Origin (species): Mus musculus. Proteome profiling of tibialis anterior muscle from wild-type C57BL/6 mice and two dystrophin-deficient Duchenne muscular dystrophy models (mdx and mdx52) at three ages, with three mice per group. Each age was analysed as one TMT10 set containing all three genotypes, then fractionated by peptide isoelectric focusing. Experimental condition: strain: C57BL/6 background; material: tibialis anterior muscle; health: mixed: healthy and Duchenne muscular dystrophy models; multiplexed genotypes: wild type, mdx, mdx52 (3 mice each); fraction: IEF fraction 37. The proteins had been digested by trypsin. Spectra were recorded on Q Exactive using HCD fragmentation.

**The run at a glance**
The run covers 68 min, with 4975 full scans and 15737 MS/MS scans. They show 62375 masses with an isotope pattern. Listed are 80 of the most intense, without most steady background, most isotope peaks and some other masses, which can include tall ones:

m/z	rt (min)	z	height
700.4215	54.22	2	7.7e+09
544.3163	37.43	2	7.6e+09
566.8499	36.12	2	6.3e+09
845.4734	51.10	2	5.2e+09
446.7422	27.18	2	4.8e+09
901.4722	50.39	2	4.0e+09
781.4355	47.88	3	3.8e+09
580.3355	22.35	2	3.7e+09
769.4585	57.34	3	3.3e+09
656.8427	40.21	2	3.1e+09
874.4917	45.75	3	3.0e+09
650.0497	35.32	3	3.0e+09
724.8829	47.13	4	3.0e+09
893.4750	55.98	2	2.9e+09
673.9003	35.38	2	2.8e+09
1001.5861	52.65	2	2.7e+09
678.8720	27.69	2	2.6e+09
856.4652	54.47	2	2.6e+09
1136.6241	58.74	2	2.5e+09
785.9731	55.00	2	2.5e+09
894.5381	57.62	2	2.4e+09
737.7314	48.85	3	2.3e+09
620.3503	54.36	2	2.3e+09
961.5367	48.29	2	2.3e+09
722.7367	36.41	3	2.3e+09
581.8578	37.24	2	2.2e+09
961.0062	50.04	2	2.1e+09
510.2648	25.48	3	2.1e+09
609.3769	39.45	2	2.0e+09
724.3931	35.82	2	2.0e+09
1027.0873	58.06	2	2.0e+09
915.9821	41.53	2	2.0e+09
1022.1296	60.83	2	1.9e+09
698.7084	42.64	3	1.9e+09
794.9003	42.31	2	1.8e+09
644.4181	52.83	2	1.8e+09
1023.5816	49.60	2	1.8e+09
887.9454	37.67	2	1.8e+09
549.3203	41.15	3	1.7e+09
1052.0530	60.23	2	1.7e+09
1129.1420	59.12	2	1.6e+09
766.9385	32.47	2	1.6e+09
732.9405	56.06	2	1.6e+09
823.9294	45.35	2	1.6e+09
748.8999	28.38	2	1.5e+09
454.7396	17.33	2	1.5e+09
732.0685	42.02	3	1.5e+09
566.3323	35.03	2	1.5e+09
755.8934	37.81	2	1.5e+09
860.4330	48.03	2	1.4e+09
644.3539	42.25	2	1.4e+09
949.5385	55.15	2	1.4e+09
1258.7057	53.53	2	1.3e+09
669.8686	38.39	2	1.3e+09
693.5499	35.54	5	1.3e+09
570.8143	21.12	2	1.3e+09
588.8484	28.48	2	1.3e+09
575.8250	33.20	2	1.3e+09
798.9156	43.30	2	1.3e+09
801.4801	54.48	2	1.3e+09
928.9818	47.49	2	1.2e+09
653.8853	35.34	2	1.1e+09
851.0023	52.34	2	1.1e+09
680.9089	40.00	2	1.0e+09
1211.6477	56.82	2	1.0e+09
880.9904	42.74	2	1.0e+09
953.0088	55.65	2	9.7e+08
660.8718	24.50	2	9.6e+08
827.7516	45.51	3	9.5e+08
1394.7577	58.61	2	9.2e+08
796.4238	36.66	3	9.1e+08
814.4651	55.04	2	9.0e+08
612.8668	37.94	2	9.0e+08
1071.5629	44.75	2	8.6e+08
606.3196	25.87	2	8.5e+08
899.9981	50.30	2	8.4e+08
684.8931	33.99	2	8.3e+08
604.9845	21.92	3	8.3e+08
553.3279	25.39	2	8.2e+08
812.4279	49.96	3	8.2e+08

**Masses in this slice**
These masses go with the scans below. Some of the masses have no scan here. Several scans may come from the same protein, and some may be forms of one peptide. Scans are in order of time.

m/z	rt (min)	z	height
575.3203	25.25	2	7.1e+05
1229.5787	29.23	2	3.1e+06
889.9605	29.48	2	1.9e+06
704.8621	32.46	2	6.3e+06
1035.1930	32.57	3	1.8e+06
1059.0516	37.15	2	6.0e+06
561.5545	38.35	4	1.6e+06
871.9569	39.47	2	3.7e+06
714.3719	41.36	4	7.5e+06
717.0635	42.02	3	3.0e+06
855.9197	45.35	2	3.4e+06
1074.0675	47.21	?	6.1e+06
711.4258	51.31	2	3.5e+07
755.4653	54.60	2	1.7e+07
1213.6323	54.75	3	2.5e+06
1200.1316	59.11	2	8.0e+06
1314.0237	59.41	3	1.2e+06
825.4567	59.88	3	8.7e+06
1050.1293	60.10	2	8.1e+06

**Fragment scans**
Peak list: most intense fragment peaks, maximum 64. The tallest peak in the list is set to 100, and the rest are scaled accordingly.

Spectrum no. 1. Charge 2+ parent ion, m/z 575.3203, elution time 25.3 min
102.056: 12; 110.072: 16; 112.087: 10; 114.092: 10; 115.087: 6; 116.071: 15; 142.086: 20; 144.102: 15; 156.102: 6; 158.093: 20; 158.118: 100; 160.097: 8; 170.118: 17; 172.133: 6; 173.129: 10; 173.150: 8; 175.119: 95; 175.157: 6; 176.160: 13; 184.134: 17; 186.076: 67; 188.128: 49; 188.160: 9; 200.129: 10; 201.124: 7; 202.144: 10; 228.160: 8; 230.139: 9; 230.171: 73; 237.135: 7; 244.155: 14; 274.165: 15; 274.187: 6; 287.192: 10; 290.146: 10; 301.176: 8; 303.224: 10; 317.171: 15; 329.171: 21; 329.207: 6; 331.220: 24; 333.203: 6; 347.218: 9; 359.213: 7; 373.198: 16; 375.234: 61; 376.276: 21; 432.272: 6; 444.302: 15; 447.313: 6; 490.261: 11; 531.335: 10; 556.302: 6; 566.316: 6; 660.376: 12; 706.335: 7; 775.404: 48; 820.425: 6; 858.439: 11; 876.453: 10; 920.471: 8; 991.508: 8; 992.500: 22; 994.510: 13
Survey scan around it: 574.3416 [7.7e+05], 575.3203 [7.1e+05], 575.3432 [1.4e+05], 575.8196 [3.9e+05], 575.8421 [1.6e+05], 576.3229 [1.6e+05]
Peak assignments:
- y1 +R, 175.119
- y2 +V, 274.187
- y3 +T, 375.234
- y4 +D, 490.261
- y6 +SE, 706.335
- b1 +[+229.1629]-T, 331.220
- b2 +L, 444.302
- b3 +S, 531.335
- b4 +E, 660.376
- b5 +D, 775.404
- b6 +T, 876.453
- y1-NH3, 158.093
- b6-H2O, 858.439
- a1, 303.224
- precursor-H2O^2, 566.316
- imm. E, 102.056
- imm. R-NH3, 112.087
- whole tag, 230.171
Ranking: {"[+229.1629]-TLSEDTVR": 0.99}
Source protein: Serine/threonine-protein kinase ULK1 (Ulk1, O70405)

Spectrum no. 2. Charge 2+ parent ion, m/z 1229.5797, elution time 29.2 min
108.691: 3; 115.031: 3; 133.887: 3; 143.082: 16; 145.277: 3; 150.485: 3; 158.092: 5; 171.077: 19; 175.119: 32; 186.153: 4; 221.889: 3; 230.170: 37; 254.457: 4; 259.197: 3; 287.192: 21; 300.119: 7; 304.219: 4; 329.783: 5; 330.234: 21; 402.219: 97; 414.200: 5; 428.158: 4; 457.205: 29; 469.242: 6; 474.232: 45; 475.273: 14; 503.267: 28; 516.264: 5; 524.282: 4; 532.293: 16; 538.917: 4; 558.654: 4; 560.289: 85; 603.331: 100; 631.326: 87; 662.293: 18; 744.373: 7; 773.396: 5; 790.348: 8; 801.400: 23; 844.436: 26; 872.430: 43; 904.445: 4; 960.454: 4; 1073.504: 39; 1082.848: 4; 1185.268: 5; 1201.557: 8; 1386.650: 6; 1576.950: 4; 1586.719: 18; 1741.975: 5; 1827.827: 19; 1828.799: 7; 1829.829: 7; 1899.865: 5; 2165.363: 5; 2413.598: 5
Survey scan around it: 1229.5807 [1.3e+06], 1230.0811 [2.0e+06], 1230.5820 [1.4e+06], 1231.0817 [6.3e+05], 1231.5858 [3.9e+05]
Peak assignments:
- y1 +R, 175.119
- y4 +P[+15.9949]GE, 474.232
- y6 +GM, 662.293
- y7 +Q, 790.348
- y9 +GL, 960.454
- y10 +P[+15.9949], 1073.504
- y12 +GA, 1201.557
- y16, 1586.719
- y19 +P[+15.9949]GA, 1827.827
- b1 +[+229.1629]-G, 287.192
- b2 +D, 402.219
- b3 +T, 503.267
- b4 +G, 560.289
- b5 +A, 631.326
- b6 +P[+15.9949], 744.373
- b7 +G, 801.400
- b8 +A, 872.430
- y1-NH3, 158.092
- y4-NH3, 457.205
- a1, 259.197
- a3, 475.273
- a4, 532.293
- a5, 603.331
- a7, 773.396
- a8, 844.436
- int. P[+15.9949]G-CO, 143.082
- int. P[+15.9949]G, 171.077
- int. P[+15.9949]GE, 300.119
- int. P[+15.9949]GLQG, 469.242
- whole tag, 230.170
Ranking: {"[+229.1629]-GDTGAP[+15.9949]GAP[+15.9949]GSQGAP[+15.9949]GLQGMP[+15.9949]GER": 0.75, "another sequence or form": 0.25}
Source protein: Collagen alpha-1(I) chain (Col1a1, P11087), if the peptide is right

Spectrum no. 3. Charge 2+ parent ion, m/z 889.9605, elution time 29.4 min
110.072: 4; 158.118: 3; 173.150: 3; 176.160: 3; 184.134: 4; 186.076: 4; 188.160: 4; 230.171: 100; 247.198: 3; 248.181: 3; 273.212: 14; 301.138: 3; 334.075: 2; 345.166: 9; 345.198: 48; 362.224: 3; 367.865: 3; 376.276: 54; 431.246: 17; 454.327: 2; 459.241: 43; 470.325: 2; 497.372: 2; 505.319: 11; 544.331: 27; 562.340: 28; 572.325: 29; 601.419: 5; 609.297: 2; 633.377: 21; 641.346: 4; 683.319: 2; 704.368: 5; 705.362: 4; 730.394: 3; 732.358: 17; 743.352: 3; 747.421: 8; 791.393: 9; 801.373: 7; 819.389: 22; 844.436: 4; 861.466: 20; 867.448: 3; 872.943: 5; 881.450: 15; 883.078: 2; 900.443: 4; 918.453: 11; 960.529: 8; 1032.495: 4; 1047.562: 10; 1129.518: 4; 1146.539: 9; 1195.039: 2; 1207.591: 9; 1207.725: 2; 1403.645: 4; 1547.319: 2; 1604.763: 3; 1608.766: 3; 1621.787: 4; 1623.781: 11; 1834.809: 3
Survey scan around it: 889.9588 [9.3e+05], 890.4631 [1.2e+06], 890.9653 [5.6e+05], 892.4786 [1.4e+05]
Peak assignments:
- y1 +K[+229.1629], 376.276
- y2 +E, 505.319
- y3 +G, 562.340
- y4 +A, 633.377
- y5 +N, 747.421
- y6 +N, 861.466
- y7 +V, 960.529
- y8 +S, 1047.562
- y9 +C[+57.0215], 1207.591
- b1 +[+229.1629]-D, 345.198
- b2 +N, 459.241
- b3 +L, 572.325
- b4 +C[+57.0215], 732.358
- b5 +S, 819.389
- b6 +V, 918.453
- b7 +N, 1032.495
- b8 +N, 1146.539
- b11 +AGE, 1403.645
- y5-NH3, 730.394
- y6-NH3, 844.436
- b5-H2O, 801.373
- b6-H2O, 900.443
- b8-NH3, 1129.518
- a2, 431.246
- a3, 544.331
- a5, 791.393
- precursor-NH3^2, 881.450
- whole tag, 230.171
Ranking: {"[+229.1629]-DNLC[+57.0215]SVNNAGEK[+229.1629]": 0.99}
Source protein: Dystonin (Dst, Q91ZU6)

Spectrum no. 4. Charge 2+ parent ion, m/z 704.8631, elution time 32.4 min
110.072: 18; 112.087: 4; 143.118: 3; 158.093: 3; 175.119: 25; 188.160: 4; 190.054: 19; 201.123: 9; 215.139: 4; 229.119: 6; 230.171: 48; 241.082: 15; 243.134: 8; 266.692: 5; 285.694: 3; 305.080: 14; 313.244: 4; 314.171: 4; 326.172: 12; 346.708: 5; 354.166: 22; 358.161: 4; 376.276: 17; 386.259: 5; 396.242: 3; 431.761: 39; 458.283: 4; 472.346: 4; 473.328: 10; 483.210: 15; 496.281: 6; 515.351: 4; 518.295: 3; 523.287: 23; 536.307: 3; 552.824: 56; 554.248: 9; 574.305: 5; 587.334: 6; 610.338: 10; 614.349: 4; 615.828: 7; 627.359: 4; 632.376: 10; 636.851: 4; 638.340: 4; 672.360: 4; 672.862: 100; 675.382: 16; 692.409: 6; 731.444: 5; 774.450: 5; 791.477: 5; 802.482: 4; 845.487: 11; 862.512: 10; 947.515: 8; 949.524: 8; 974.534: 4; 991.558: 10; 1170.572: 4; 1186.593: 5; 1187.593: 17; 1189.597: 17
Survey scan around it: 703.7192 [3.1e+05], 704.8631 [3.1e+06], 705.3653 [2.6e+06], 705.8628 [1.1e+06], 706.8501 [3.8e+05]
Peak assignments:
- y1 +R, 175.119
- y3 +C[+57.0215]K[+229.1629], 692.409
- y4 +V, 791.477
- y4^2, 396.242
- y5 +A, 862.512
- y5^2, 431.761
- y6 +E, 991.558
- y6^2, 496.281
- y7^2 +L, 552.824
- y8^2 +D, 610.338
- b1 +[+42.0106]-M[+15.9949], 190.054
- b2 +D, 305.080
- y1-NH3, 158.093
- y2-NH3, 515.351
- y3-NH3, 675.382
- y4-NH3, 774.450
- y5-NH3, 845.487
- y6-NH3, 974.534
- b2-CH4SO, 241.082
- b3-CH4SO, 354.166
- b4-CH4SO, 483.210
- b5-CH4SO, 554.248
- precursor-CH4SO^2, 672.862
- int. LEA, 314.171
- int. DLE, 358.161
- imm. R-NH3, 112.087
- whole tag, 230.171
Ranking: {"[+42.0106]-M[+15.9949]DLEAVC[+57.0215]K[+229.1629]R": 0.99}
Source protein: Phosphoacetylglucosamine mutase (Pgm3, Q9CYR6)

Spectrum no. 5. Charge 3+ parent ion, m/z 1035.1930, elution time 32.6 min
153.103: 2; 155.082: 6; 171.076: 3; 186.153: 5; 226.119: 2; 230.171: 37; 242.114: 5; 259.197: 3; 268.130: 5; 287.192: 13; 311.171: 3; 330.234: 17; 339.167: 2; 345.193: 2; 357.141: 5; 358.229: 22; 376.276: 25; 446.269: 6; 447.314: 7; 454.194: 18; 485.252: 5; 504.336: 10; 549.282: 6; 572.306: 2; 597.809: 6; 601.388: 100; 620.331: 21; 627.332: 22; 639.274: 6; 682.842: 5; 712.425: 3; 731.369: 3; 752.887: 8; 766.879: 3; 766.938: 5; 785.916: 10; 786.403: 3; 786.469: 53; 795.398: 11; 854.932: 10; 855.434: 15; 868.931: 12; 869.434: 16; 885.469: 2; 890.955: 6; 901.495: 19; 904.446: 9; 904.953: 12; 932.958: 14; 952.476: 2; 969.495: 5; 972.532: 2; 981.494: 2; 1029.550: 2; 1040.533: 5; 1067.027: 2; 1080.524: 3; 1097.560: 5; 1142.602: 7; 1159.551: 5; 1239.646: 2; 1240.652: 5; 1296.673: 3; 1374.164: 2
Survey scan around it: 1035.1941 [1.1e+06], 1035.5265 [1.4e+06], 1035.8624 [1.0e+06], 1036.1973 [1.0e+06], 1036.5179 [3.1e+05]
Peak assignments:
- y1 +K[+229.1629], 376.276
- y2 +A, 447.314
- y3 +G, 504.336
- y4 +P, 601.388
- y6 +GQ, 786.469
- y7 +D, 901.495
- y8 +A, 972.532
- y9 +G, 1029.550
- y10 +P[+15.9949], 1142.602
- y11 +P, 1239.646
- y11^2, 620.331
- y12 +G, 1296.673
- y15^2 +GFA, 786.403
- b1 +[+229.1629]-G, 287.192
- b2 +A, 358.229
- b5 +PGD, 627.332
- b8 +RGE, 969.495
- b8^2, 485.252
- b9 +A, 1040.533
- b10 +G, 1097.560
- b10^2, 549.282
- b11^2 +P, 597.809
- b13^2 +P[+15.9949]G, 682.842
- b14^2 +P, 731.369
- b15^2 +A, 766.879
- b16^2 +G, 795.398
- b17^2 +F, 868.931
- b18^2 +A, 904.446
- b19^2 +G, 932.958
- b20^2 +P, 981.494
- b24^2, 1159.551
- y5-NH3, 712.425
- b8-NH3, 952.476
- b10-NH3, 1080.524
- a1, 259.197
- a2, 330.234
- int. PG, 155.082
- int. P[+15.9949]G, 171.076
- int. QP, 226.119
- int. P[+15.9949]GA, 242.114
- int. GPP[+15.9949], 268.130
- int. AGPP[+15.9949], 339.167
- int. P[+15.9949]GAD, 357.141
- int. PP[+15.9949]GAD, 454.194
- whole tag, 230.171
- b17^2+i, 869.434
- b18^2+i, 904.953
Ranking: {"[+229.1629]-GAPGDRGEAGPP[+15.9949]GPAGFAGPP[+15.9949]GADGQPGAK[+229.1629]": 0.70, "another sequence or form": 0.30}
Source protein: Collagen alpha-1(I) chain (Col1a1, P11087), if the peptide is right

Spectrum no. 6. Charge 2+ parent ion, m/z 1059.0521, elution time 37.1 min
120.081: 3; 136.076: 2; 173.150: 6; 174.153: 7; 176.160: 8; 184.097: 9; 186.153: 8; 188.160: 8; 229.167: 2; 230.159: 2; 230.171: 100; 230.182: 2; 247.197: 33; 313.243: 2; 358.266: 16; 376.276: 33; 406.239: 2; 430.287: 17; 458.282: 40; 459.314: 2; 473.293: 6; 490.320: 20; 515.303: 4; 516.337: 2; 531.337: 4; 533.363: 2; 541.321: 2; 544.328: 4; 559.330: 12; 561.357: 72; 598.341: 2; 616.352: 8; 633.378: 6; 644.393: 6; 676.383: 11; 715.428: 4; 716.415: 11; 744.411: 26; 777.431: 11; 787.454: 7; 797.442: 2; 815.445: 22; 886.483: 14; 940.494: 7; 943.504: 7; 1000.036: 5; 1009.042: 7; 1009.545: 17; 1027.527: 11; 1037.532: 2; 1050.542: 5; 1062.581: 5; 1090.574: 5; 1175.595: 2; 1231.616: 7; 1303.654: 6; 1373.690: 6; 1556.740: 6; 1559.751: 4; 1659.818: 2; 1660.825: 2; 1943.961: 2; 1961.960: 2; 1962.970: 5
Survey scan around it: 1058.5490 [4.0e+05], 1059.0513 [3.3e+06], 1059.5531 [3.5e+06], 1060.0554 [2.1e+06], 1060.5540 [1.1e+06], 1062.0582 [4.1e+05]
Peak assignments:
- y1 +K[+229.1629], 376.276
- y2 +N, 490.320
- y3 +A, 561.357
- y4 +D, 676.383
- y5 +T, 777.431
- y6 +Y, 940.494
- y7 +S, 1027.527
- y9 +GF, 1231.616
- y11 +AA, 1373.690
- y14 +TGQ, 1659.818
- b1 +[+229.1629]-K[+100.0160], 458.282
- b2 +T, 559.330
- b3 +G, 616.352
- b4 +Q, 744.411
- b5 +A, 815.445
- b6 +A, 886.483
- b7 +G, 943.504
- b8 +F, 1090.574
- b12, 1556.740
- y1-H2O, 358.266
- y2-NH3, 473.293
- y3-NH3, 544.328
- b2-H2O, 541.321
- b3-H2O, 598.341
- b5-H2O, 797.442
- a1, 430.287
- a2, 531.337
- a4, 716.415
- a5, 787.454
- a8, 1062.581
- precursor-NH3^2, 1050.542
- imm. F, 120.081
- imm. Y, 136.076
- whole tag, 230.171
- y14+i, 1660.825
Ranking: {"[+229.1629]-K[+100.0160]TGQAAGFSYTDANK[+229.1629]": 0.90}
Source protein: Cytochrome c, somatic (Cycs, P62897)

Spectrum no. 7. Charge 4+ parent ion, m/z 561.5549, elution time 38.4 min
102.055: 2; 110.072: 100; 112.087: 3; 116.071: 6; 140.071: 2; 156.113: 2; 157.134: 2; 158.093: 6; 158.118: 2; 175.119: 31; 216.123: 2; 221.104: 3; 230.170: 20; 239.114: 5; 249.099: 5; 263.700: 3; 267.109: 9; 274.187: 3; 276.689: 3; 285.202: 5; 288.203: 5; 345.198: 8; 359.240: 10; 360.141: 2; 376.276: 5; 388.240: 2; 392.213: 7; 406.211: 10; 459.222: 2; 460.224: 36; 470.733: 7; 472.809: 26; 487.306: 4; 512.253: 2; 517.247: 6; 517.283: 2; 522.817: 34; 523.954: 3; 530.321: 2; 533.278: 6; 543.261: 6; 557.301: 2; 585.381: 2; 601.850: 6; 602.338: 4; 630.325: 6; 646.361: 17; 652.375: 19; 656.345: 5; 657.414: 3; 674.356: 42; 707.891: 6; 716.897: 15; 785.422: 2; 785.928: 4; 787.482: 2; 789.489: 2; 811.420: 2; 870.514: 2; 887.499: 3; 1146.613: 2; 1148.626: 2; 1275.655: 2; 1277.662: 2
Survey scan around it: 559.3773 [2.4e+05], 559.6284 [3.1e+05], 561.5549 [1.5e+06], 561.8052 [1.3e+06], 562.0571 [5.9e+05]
Peak assignments:
- y1 +R, 175.119
- y2 +I, 288.203
- y3 +A, 359.240
- y6^2 +VK[+229.1629]E, 472.809
- y7^2 +D, 530.321
- y8^2 +E[+14.0157], 601.850
- y9^2 +T, 652.375
- y10^2 +E, 716.897
- y11^2 +H, 785.422
- y11^3, 523.954
- b1 +[+229.1629]-D, 345.198
- b2 +D, 460.224
- b4 +TL, 674.356
- b5 +H, 811.420
- b5^2, 406.211
- b6^2 +E, 470.733
- y1-NH3, 158.093
- y10-H2O^2, 707.891
- b3-H2O, 543.261
- b4-H2O, 656.345
- b7-H2O^2, 512.253
- a3, 533.278
- a4, 646.361
- precursor-NH3^4, 557.301
- int. HE-CO, 239.114
- int. HE-H2O, 249.099
- int. HE, 267.109
- int. TE[+14.0157]D, 360.141
- int. K[+229.1629]E, 487.306
- int. VK[+229.1629]EA, 657.414
- imm. E, 102.055
- imm. H, 110.072
- imm. R-NH3, 112.087
- whole tag, 230.170
Ranking: {"[+229.1629]-DDTLHETE[+14.0157]DVK[+229.1629]EAIR": 0.85, "another sequence or form": 0.15}
Source protein: Cytochrome b-c1 complex subunit 7 (Uqcrb, Q9D855)

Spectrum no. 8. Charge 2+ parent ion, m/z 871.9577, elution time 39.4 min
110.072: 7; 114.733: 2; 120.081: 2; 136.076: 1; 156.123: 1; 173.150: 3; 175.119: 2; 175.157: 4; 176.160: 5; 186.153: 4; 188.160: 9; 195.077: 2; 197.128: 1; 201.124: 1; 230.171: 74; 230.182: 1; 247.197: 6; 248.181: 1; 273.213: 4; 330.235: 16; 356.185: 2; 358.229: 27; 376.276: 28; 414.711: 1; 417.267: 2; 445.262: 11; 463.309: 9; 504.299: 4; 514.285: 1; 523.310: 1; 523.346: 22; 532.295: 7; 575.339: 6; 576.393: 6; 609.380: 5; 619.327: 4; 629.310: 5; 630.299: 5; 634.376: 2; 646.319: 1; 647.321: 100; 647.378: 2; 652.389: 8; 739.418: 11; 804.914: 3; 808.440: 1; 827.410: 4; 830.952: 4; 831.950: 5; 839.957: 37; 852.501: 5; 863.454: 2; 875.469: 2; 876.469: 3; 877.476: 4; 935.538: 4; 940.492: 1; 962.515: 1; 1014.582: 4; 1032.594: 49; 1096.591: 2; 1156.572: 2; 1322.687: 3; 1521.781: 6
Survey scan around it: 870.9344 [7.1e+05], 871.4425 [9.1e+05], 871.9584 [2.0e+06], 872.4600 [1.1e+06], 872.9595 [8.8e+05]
Peak assignments:
- y1 +K[+229.1629], 376.276
- y2 +F, 523.346
- y3 +E, 652.389
- y4 +S, 739.418
- y5 +L, 852.501
- y7 +PM[+15.9949], 1096.591
- b1 +[+229.1629]-Q, 358.229
- b2 +S, 445.262
- b3 +S, 532.295
- b4 +D, 647.321
- y3-H2O, 634.376
- y6-CH4SO, 935.538
- y7-CH4SO, 1032.594
- b3-H2O, 514.285
- b4-H2O, 629.310
- b4-NH3, 630.299
- b6-CH4SO, 827.410
- b7-CH4SO, 940.492
- b9-CH4SO, 1156.572
- a1, 330.235
- a2, 417.267
- a3, 504.299
- a4, 619.327
- precursor-CH4SO^2, 839.957
- int. LS, 201.124
- imm. F, 120.081
- whole tag, 230.171
Ranking: {"[+229.1629]-QSSDPM[+15.9949]LSEFK[+229.1629]": 0.99}
Source protein: Rho guanine nucleotide exchange factor 1 (Arhgef1, Q61210)

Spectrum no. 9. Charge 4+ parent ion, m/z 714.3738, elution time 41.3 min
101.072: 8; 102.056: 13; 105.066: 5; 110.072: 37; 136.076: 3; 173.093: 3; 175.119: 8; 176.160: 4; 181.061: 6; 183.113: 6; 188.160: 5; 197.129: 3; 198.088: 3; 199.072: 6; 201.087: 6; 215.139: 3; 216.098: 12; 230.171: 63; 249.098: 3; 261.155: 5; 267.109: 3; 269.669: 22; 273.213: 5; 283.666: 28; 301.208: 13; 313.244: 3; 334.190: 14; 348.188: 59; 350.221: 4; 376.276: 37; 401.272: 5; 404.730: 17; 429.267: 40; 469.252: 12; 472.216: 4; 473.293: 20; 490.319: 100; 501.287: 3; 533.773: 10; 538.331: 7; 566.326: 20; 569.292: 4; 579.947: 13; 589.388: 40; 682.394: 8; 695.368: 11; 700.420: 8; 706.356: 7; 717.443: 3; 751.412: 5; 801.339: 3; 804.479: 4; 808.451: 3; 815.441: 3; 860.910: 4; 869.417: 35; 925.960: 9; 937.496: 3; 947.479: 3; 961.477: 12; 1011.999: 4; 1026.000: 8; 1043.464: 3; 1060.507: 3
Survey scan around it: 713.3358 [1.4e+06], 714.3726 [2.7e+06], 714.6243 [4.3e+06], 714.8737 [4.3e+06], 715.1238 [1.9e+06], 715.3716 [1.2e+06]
Peak assignments:
- y1 +K[+229.1629], 376.276
- y2 +N, 490.319
- y3 +V, 589.388
- y4 +Q, 717.443
- y5 +S, 804.479
- b1 +[+229.1629]-A, 301.208
- b2 +Q, 429.267
- b3 +H, 566.326
- b3^2, 283.666
- b4 +E, 695.368
- b4^2, 348.188
- b5 +L, 808.451
- b5^2, 404.730
- b6 +E, 937.496
- b6^2, 469.252
- b7^2 +E, 533.773
- b8^2 +A, 569.292
- b13^2, 869.417
- b13^3, 579.947
- b14^2 +I, 925.960
- b15^2 +A, 961.477
- b16^2 +E, 1026.000
- y2-NH3, 473.293
- y4-NH3, 700.420
- b13-NH3^2, 860.910
- b17-H2O^2, 1060.507
- a1, 273.213
- a2, 401.272
- a3, 538.331
- int. EA-CO, 173.093
- int. SQ-H2O, 198.088
- int. EA, 201.087
- int. SQ, 216.098
- int. HE-H2O, 249.098
- int. HE, 267.109
- int. ERAD, 472.216
- imm. Q, 101.072
- imm. E, 102.056
- imm. H, 110.072
- whole tag, 230.171
Ranking: {"[+229.1629]-AQHELEEAEERADIAESQVNK[+229.1629]": 0.99}
Source protein: Myosin-3 (Myh3, P13541)

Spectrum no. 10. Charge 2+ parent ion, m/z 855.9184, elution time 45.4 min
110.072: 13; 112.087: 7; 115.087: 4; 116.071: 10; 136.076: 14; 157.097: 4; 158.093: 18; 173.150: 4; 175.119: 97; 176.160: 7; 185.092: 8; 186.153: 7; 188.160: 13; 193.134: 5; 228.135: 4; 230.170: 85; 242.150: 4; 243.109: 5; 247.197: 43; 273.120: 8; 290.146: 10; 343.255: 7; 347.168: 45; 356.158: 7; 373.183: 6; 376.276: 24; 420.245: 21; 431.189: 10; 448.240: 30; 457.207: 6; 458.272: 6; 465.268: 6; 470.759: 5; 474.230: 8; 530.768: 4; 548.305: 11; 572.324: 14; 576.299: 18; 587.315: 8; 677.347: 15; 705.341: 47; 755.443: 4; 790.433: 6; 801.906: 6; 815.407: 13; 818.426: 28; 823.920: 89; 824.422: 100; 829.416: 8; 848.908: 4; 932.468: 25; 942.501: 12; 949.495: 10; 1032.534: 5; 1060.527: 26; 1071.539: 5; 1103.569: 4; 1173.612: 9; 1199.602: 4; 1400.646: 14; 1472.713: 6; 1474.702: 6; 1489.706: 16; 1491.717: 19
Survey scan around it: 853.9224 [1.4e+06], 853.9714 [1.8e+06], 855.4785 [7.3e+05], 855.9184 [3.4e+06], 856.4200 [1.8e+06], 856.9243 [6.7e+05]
Peak assignments:
- y1 +R, 175.119
- y2 +D, 290.146
- b1 +[+229.1629]-W[+31.9898], 448.240
- b2 +Q, 576.299
- b3 +E, 705.341
- b4 +L, 818.426
- b5 +N, 932.468
- b6 +Q, 1060.527
- b7 +L, 1173.612
- y1-NH3, 158.093
- y2-NH3, 273.120
- y3-CH4SO, 373.183
- y4-CH4SO, 474.230
- y5-CH4SO, 587.315
- y7-CH4SO, 829.416
- y8-CH4SO, 942.501
- y9-CH4SO, 1071.539
- y10-CH4SO, 1199.602
- a1, 420.245
- a2, 548.305
- a3, 677.347
- a4, 790.433
- a6, 1032.534
- precursor-CH4SO^2, 823.920
- imm. R-NH3, 112.087
- whole tag, 230.170
- precursor-CH4SO^2+i, 824.422
Ranking: {"[+229.1629]-W[+31.9898]QELNQLTM[+15.9949]DR": 0.90}
Source protein: Dystonin (Dst, Q91ZU6)

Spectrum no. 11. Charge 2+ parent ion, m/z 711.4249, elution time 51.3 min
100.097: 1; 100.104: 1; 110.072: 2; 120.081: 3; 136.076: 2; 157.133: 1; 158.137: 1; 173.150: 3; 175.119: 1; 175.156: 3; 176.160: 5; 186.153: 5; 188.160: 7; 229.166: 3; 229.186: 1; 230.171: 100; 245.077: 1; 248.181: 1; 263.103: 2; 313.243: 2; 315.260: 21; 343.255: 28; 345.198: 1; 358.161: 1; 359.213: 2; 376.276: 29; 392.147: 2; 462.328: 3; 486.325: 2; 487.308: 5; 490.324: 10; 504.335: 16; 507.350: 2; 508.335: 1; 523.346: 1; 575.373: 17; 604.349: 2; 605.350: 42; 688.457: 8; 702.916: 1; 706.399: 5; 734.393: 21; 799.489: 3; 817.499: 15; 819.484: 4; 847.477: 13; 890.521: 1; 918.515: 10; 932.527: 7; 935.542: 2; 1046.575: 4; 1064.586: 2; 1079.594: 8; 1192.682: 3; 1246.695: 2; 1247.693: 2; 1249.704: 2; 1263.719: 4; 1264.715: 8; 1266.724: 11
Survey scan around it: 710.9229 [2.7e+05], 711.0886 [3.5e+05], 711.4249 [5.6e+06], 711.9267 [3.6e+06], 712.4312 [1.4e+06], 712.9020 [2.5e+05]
Peak assignments:
- y1 +K[+229.1629], 376.276
- y2 +Q, 504.335
- y3 +A, 575.373
- y4 +L, 688.457
- y5 +E, 817.499
- y6 +D, 932.527
- y7 +F, 1079.594
- b1 +[+229.1629]-L, 343.255
- b2 +F, 490.324
- b3 +D, 605.350
- b4 +E, 734.393
- b5 +L, 847.477
- b6 +A, 918.515
- b7 +Q, 1046.575
- y2-H2O, 486.325
- y2-NH3, 487.308
- y5-H2O, 799.489
- a1, 315.260
- a2, 462.328
- a4, 706.399
- a5, 819.484
- a6, 890.521
- precursor-NH3^2, 702.916
- int. DE, 245.077
- int. FD, 263.103
- int. DEL, 358.161
- int. FDE, 392.147
- imm. F, 120.081
- whole tag, 230.171
Ranking: {"[+229.1629]-LFDELAQK[+229.1629]": 0.99}
Source protein: AFG1-like ATPase (Afg1l, Q3V384)

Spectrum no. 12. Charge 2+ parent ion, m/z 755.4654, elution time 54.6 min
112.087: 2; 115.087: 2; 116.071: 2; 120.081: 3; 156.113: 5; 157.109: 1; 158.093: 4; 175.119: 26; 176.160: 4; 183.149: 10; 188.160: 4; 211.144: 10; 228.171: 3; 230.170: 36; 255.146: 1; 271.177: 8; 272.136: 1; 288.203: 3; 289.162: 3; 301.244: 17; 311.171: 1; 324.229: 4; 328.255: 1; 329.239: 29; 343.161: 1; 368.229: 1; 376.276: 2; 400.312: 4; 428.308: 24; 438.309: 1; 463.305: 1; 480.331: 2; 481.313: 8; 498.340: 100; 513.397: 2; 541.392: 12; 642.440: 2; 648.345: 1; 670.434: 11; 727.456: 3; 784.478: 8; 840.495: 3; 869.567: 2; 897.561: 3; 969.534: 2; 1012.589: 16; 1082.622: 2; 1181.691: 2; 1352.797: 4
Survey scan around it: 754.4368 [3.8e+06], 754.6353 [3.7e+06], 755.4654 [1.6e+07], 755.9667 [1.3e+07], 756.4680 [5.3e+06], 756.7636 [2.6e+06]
Peak assignments:
- y1 +R, 175.119
- y2 +L, 288.203
- y4 +PI, 498.340
- y8, 840.495
- y9 +E, 969.534
- y10 +L, 1082.622
- y11 +V, 1181.691
- b1 +[+229.1629]-V, 329.239
- b2 +V, 428.308
- b3 +L, 541.392
- b4 +E, 670.434
- b5 +G, 727.456
- b6 +G, 784.478
- b7 +I, 897.561
- b8 +D, 1012.589
- y1-H2O, 157.109
- y1-NH3, 158.093
- y2-NH3, 271.177
- y4-H2O, 480.331
- y4-NH3, 481.313
- a1, 301.244
- a2, 400.312
- a3, 513.397
- a4, 642.440
- a7, 869.567
- int. PI-CO, 183.149
- int. PI, 211.144
- int. PIL, 324.229
- int. GGID, 343.161
- imm. R-NH3, 112.087
- whole tag, 230.170
Ranking: {"[+229.1629]-VVLEGGIDPILR": 0.99}
Source protein: Myeloperoxidase (Mpo, P11247)

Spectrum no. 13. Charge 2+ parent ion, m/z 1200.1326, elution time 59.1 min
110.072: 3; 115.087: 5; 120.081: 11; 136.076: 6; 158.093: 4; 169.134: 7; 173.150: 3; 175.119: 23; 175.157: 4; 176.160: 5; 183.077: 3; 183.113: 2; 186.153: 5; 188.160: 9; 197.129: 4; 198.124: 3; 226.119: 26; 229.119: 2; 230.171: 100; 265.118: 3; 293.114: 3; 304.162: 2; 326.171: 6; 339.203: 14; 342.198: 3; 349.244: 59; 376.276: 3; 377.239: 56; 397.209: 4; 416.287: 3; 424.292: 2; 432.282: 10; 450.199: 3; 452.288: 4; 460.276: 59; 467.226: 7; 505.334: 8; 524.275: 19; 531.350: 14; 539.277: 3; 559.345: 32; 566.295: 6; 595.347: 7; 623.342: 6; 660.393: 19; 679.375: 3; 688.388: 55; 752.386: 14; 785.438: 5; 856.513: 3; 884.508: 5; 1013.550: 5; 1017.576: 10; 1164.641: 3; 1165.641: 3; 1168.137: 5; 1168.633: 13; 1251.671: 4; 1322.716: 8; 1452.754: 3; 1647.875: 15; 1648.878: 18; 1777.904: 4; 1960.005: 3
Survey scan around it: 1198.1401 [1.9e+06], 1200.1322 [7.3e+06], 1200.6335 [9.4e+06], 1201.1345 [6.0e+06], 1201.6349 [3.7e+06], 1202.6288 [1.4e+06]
Peak assignments:
- y1 +R, 175.119
- y2 +E, 304.162
- y3 +Y, 467.226
- y4 +V, 566.295
- y5 +L, 679.375
- y8 +PQL, 1017.576
- y9 +F, 1164.641
- y10 +S, 1251.671
- y11 +A, 1322.716
- y14 +PVE, 1647.875
- b1 +[+229.1629]-F, 377.239
- b2 +M[+15.9949], 524.275
- b3 +V, 623.342
- b4 +E, 752.386
- y1-NH3, 158.093
- y3-NH3, 450.199
- b2-CH4SO, 460.276
- b3-CH4SO, 559.345
- b4-CH4SO, 688.388
- b5-CH4SO, 785.438
- b6-CH4SO, 884.508
- b7-CH4SO, 1013.550
- a1, 349.244
- a3, 595.347
- precursor-CH4SO^2, 1168.137
- int. VEP, 326.171
- int. PQL, 339.203
- int. PVEA, 397.209
- int. PQLL, 452.288
- imm. F, 120.081
- imm. Y, 136.076
- whole tag, 230.171
- y9+i, 1165.641
- precursor-CH4SO^2+i, 1168.633
- y14+i, 1648.878
Ranking: {"[+229.1629]-FM[+15.9949]VEPVEASFPQLLVYER": 0.99}
Source protein: Methyltransferase-like protein 22 (Mettl22, Q8R1C6)

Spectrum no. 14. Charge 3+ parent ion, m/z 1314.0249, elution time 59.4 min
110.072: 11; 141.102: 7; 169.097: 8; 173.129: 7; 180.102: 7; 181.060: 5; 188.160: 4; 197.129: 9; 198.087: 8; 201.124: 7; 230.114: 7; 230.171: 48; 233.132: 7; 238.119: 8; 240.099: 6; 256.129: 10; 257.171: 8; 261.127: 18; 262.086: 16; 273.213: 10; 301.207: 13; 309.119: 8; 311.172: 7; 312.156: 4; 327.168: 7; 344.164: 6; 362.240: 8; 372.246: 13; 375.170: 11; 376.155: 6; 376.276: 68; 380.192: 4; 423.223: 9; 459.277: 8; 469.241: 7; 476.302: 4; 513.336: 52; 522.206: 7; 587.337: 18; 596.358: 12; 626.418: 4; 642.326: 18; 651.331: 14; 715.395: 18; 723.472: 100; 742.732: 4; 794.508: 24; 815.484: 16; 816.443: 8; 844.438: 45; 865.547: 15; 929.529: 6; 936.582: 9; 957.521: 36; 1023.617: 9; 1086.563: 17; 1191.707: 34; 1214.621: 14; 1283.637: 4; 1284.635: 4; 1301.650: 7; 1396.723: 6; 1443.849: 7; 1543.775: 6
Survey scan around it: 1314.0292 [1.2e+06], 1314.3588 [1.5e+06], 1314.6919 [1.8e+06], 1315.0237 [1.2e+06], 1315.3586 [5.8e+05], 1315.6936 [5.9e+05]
Peak assignments:
- y1 +K[+229.1629], 376.276
- y2 +H, 513.336
- y2^2, 257.171
- y3 +L, 626.418
- y4 +P, 723.472
- y4^2, 362.240
- y5 +A, 794.508
- y6 +A, 865.547
- y7 +A, 936.582
- y8 +S, 1023.617
- y10 +PA, 1191.707
- y10^2, 596.358
- b1 +[+229.1629]-A, 301.207
- b2 +A, 372.246
- b3 +S, 459.277
- b4 +Q, 587.337
- b5 +Q, 715.395
- b6 +E, 844.438
- b7 +I, 957.521
- b8 +E, 1086.563
- b9 +Q, 1214.621
- b10 +S, 1301.650
- b12 +IE, 1543.775
- b10-H2O, 1283.637
- b10-NH3, 1284.635
- b11-H2O, 1396.723
- a1, 273.213
- a6, 816.443
- a7, 929.529
- int. PA-CO, 141.102
- int. PA, 169.097
- int. SI-CO, 173.129
- int. SI, 201.124
- int. ASA, 230.114
- int. M[+15.9949]L-CO, 233.132
- int. PAS-H2O, 238.119
- int. PAS, 256.129
- int. M[+15.9949]L, 261.127
- int. NM[+15.9949], 262.086
- int. AAAP, 311.172
- int. PASA, 327.168
- int. LNM[+15.9949], 375.170
- int. M[+15.9949]LD, 376.155
- int. PASAAA, 469.241
- int. NM[+15.9949]LM[+15.9949], 522.206
- imm. H, 110.072
- whole tag, 230.171
Ranking: {"[+229.1629]-AASQQEIEQSIETLNM[+15.9949]LM[+15.9949]LDLEPASAAAPLHK[+229.1629]": 0.99}
Source protein: Tensin-1 (Tns1, E9Q0S6)

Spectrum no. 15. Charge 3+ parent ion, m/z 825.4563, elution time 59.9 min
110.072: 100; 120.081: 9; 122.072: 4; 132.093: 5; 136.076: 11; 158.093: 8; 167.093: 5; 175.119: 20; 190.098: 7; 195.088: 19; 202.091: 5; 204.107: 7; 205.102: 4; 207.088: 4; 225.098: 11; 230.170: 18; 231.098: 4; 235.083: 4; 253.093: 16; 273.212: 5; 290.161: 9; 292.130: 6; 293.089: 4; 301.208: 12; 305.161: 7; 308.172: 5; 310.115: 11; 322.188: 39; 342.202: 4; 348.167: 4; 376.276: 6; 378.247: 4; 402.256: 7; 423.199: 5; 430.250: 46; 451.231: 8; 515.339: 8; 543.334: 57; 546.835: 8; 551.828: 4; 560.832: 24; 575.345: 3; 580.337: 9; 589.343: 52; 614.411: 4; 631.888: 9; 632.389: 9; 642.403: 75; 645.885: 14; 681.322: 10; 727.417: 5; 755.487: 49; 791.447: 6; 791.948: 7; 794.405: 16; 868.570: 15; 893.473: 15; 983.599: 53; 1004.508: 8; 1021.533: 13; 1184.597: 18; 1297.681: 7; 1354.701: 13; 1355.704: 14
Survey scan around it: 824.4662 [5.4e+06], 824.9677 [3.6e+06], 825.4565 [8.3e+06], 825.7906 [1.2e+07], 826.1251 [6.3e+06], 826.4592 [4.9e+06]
Peak assignments:
- y1 +R, 175.119
- y2 +F, 322.188
- y3 +E, 451.231
- y5 +TE, 681.322
- y6 +L, 794.405
- y7 +V, 893.473
- y8 +Q, 1021.533
- y9 +Y, 1184.597
- y10 +L, 1297.681
- y11 +G, 1354.701
- b1 +[+229.1629]-A, 301.208
- b2 +E, 430.250
- b3 +I, 543.334
- b4 +V, 642.403
- b5 +L, 755.487
- b6 +L, 868.570
- b7 +D, 983.599
- b8^2 +H, 560.832
- b9^2 +G, 589.343
- b10^2 +L, 645.885
- b11^2 +Y, 727.417
- b12^2 +Q, 791.447
- y1-NH3, 158.093
- y2-NH3, 305.161
- y8-NH3, 1004.508
- b8-H2O^2, 551.828
- b9-H2O^2, 580.337
- a1, 273.212
- a2, 402.256
- a3, 515.339
- a4, 614.411
- int. HG-CO, 167.093
- int. HG, 195.088
- int. DH-CO, 225.098
- int. TE, 231.098
- int. DH, 253.093
- int. YQ, 292.130
- int. HGL, 308.172
- int. DHG, 310.115
- int. EIV, 342.202
- int. LDHG, 423.199
- imm. H, 110.072
- imm. F, 120.081
- imm. Y, 136.076
- whole tag, 230.170
- b12^2+i, 791.948
- y11+i, 1355.704
Ranking: {"[+229.1629]-AEIVLLDHGLYQVLTEEFR": 0.99}
Source protein: AarF domain-containing protein kinase 1 (Adck1, Q9D0L4)

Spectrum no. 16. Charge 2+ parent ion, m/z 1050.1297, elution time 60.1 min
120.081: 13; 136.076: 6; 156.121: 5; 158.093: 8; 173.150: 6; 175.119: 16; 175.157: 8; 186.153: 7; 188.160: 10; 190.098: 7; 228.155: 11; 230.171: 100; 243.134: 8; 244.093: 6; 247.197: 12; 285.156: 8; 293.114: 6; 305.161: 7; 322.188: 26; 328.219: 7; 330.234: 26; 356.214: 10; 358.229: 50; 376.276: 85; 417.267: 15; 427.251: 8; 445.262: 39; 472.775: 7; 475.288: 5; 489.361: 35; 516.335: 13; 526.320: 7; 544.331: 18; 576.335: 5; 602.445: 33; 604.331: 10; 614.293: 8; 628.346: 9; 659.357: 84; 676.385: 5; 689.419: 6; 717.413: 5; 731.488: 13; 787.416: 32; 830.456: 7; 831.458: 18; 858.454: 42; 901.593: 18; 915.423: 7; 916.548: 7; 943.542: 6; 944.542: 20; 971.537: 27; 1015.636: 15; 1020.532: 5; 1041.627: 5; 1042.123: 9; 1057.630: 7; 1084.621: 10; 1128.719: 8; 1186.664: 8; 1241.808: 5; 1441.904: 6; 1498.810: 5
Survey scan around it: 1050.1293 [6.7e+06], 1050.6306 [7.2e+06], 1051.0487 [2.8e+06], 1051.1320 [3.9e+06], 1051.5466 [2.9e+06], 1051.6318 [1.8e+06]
Peak assignments:
- y1 +K[+229.1629], 376.276
- y2 +L, 489.361
- y3 +L, 602.445
- y4 +E, 731.488
- y6 +GL, 901.593
- y7 +N, 1015.636
- y8 +L, 1128.719
- y9 +L, 1241.808
- b1 +[+229.1629]-Q, 358.229
- b2 +S, 445.262
- b3 +V, 544.331
- b4 +D, 659.357
- b5 +Q, 787.416
- b6 +A, 858.454
- b7 +L, 971.537
- b8 +L, 1084.621
- b2-H2O, 427.251
- b3-H2O, 526.320
- a1, 330.234
- a2, 417.267
- a3, 516.335
- a6, 830.456
- a7, 943.542
- int. LE, 243.134
- int. DQ, 244.093
- int. LNG, 285.156
- whole tag, 230.171
Ranking: {"[+229.1629]-QSVDQALLNGLELLK[+229.1629]": 0.99}
Source protein: Dystonin (Dst, Q91ZU6)

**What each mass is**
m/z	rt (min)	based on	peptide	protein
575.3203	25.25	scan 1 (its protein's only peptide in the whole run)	[+229.1629]-TLSEDTVR	Ulk1 (rests on one peptide)
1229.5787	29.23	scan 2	[+229.1629]-GDTGAP[+15.9949]GAP[+15.9949]GSQGAP[+15.9949]GLQGMP[+15.9949]GER (uncertain)	Col1a1, if the peptide is right
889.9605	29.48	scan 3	[+229.1629]-DNLC[+57.0215]SVNNAGEK[+229.1629]	Dst
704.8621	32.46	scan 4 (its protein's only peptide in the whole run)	[+42.0106]-M[+15.9949]DLEAVC[+57.0215]K[+229.1629]R	Pgm3 (rests on one peptide)
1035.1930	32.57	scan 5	[+229.1629]-GAPGDRGEAGPP[+15.9949]GPAGFAGPP[+15.9949]GADGQPGAK[+229.1629] (uncertain)	Col1a1, if the peptide is right
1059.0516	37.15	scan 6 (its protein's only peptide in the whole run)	[+229.1629]-K[+100.0160]TGQAAGFSYTDANK[+229.1629]	Cycs (rests on one peptide)
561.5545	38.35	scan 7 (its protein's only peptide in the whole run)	[+229.1629]-DDTLHETE[+14.0157]DVK[+229.1629]EAIR	Uqcrb (rests on one peptide)
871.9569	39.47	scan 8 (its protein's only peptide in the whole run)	[+229.1629]-QSSDPM[+15.9949]LSEFK[+229.1629]	Arhgef1 (rests on one peptide)
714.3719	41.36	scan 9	[+229.1629]-AQHELEEAEERADIAESQVNK[+229.1629]	Myh3
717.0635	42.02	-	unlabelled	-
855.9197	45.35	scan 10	[+229.1629]-W[+31.9898]QELNQLTM[+15.9949]DR	Dst
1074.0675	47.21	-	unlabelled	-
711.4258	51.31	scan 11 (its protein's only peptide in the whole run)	[+229.1629]-LFDELAQK[+229.1629]	Afg1l (rests on one peptide)
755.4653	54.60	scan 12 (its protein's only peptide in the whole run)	[+229.1629]-VVLEGGIDPILR	Mpo (rests on one peptide)
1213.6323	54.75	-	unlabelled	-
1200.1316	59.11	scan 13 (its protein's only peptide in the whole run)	[+229.1629]-FM[+15.9949]VEPVEASFPQLLVYER	Mettl22 (rests on one peptide)
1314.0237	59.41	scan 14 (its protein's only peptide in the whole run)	[+229.1629]-AASQQEIEQSIETLNM[+15.9949]LM[+15.9949]LDLEPASAAAPLHK[+229.1629]	Tns1 (rests on one peptide)
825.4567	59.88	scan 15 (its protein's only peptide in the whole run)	[+229.1629]-AEIVLLDHGLYQVLTEEFR	Adck1 (rests on one peptide)
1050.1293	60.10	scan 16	[+229.1629]-QSVDQALLNGLELLK[+229.1629]	Dst

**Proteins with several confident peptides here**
- Scans 3, 10 and 16: 3 peptides of Dystonin (Dst, Q91ZU6). These scans cover residues 2948-2959, 4537-4547 and 5487-5501 of its 7393 residues.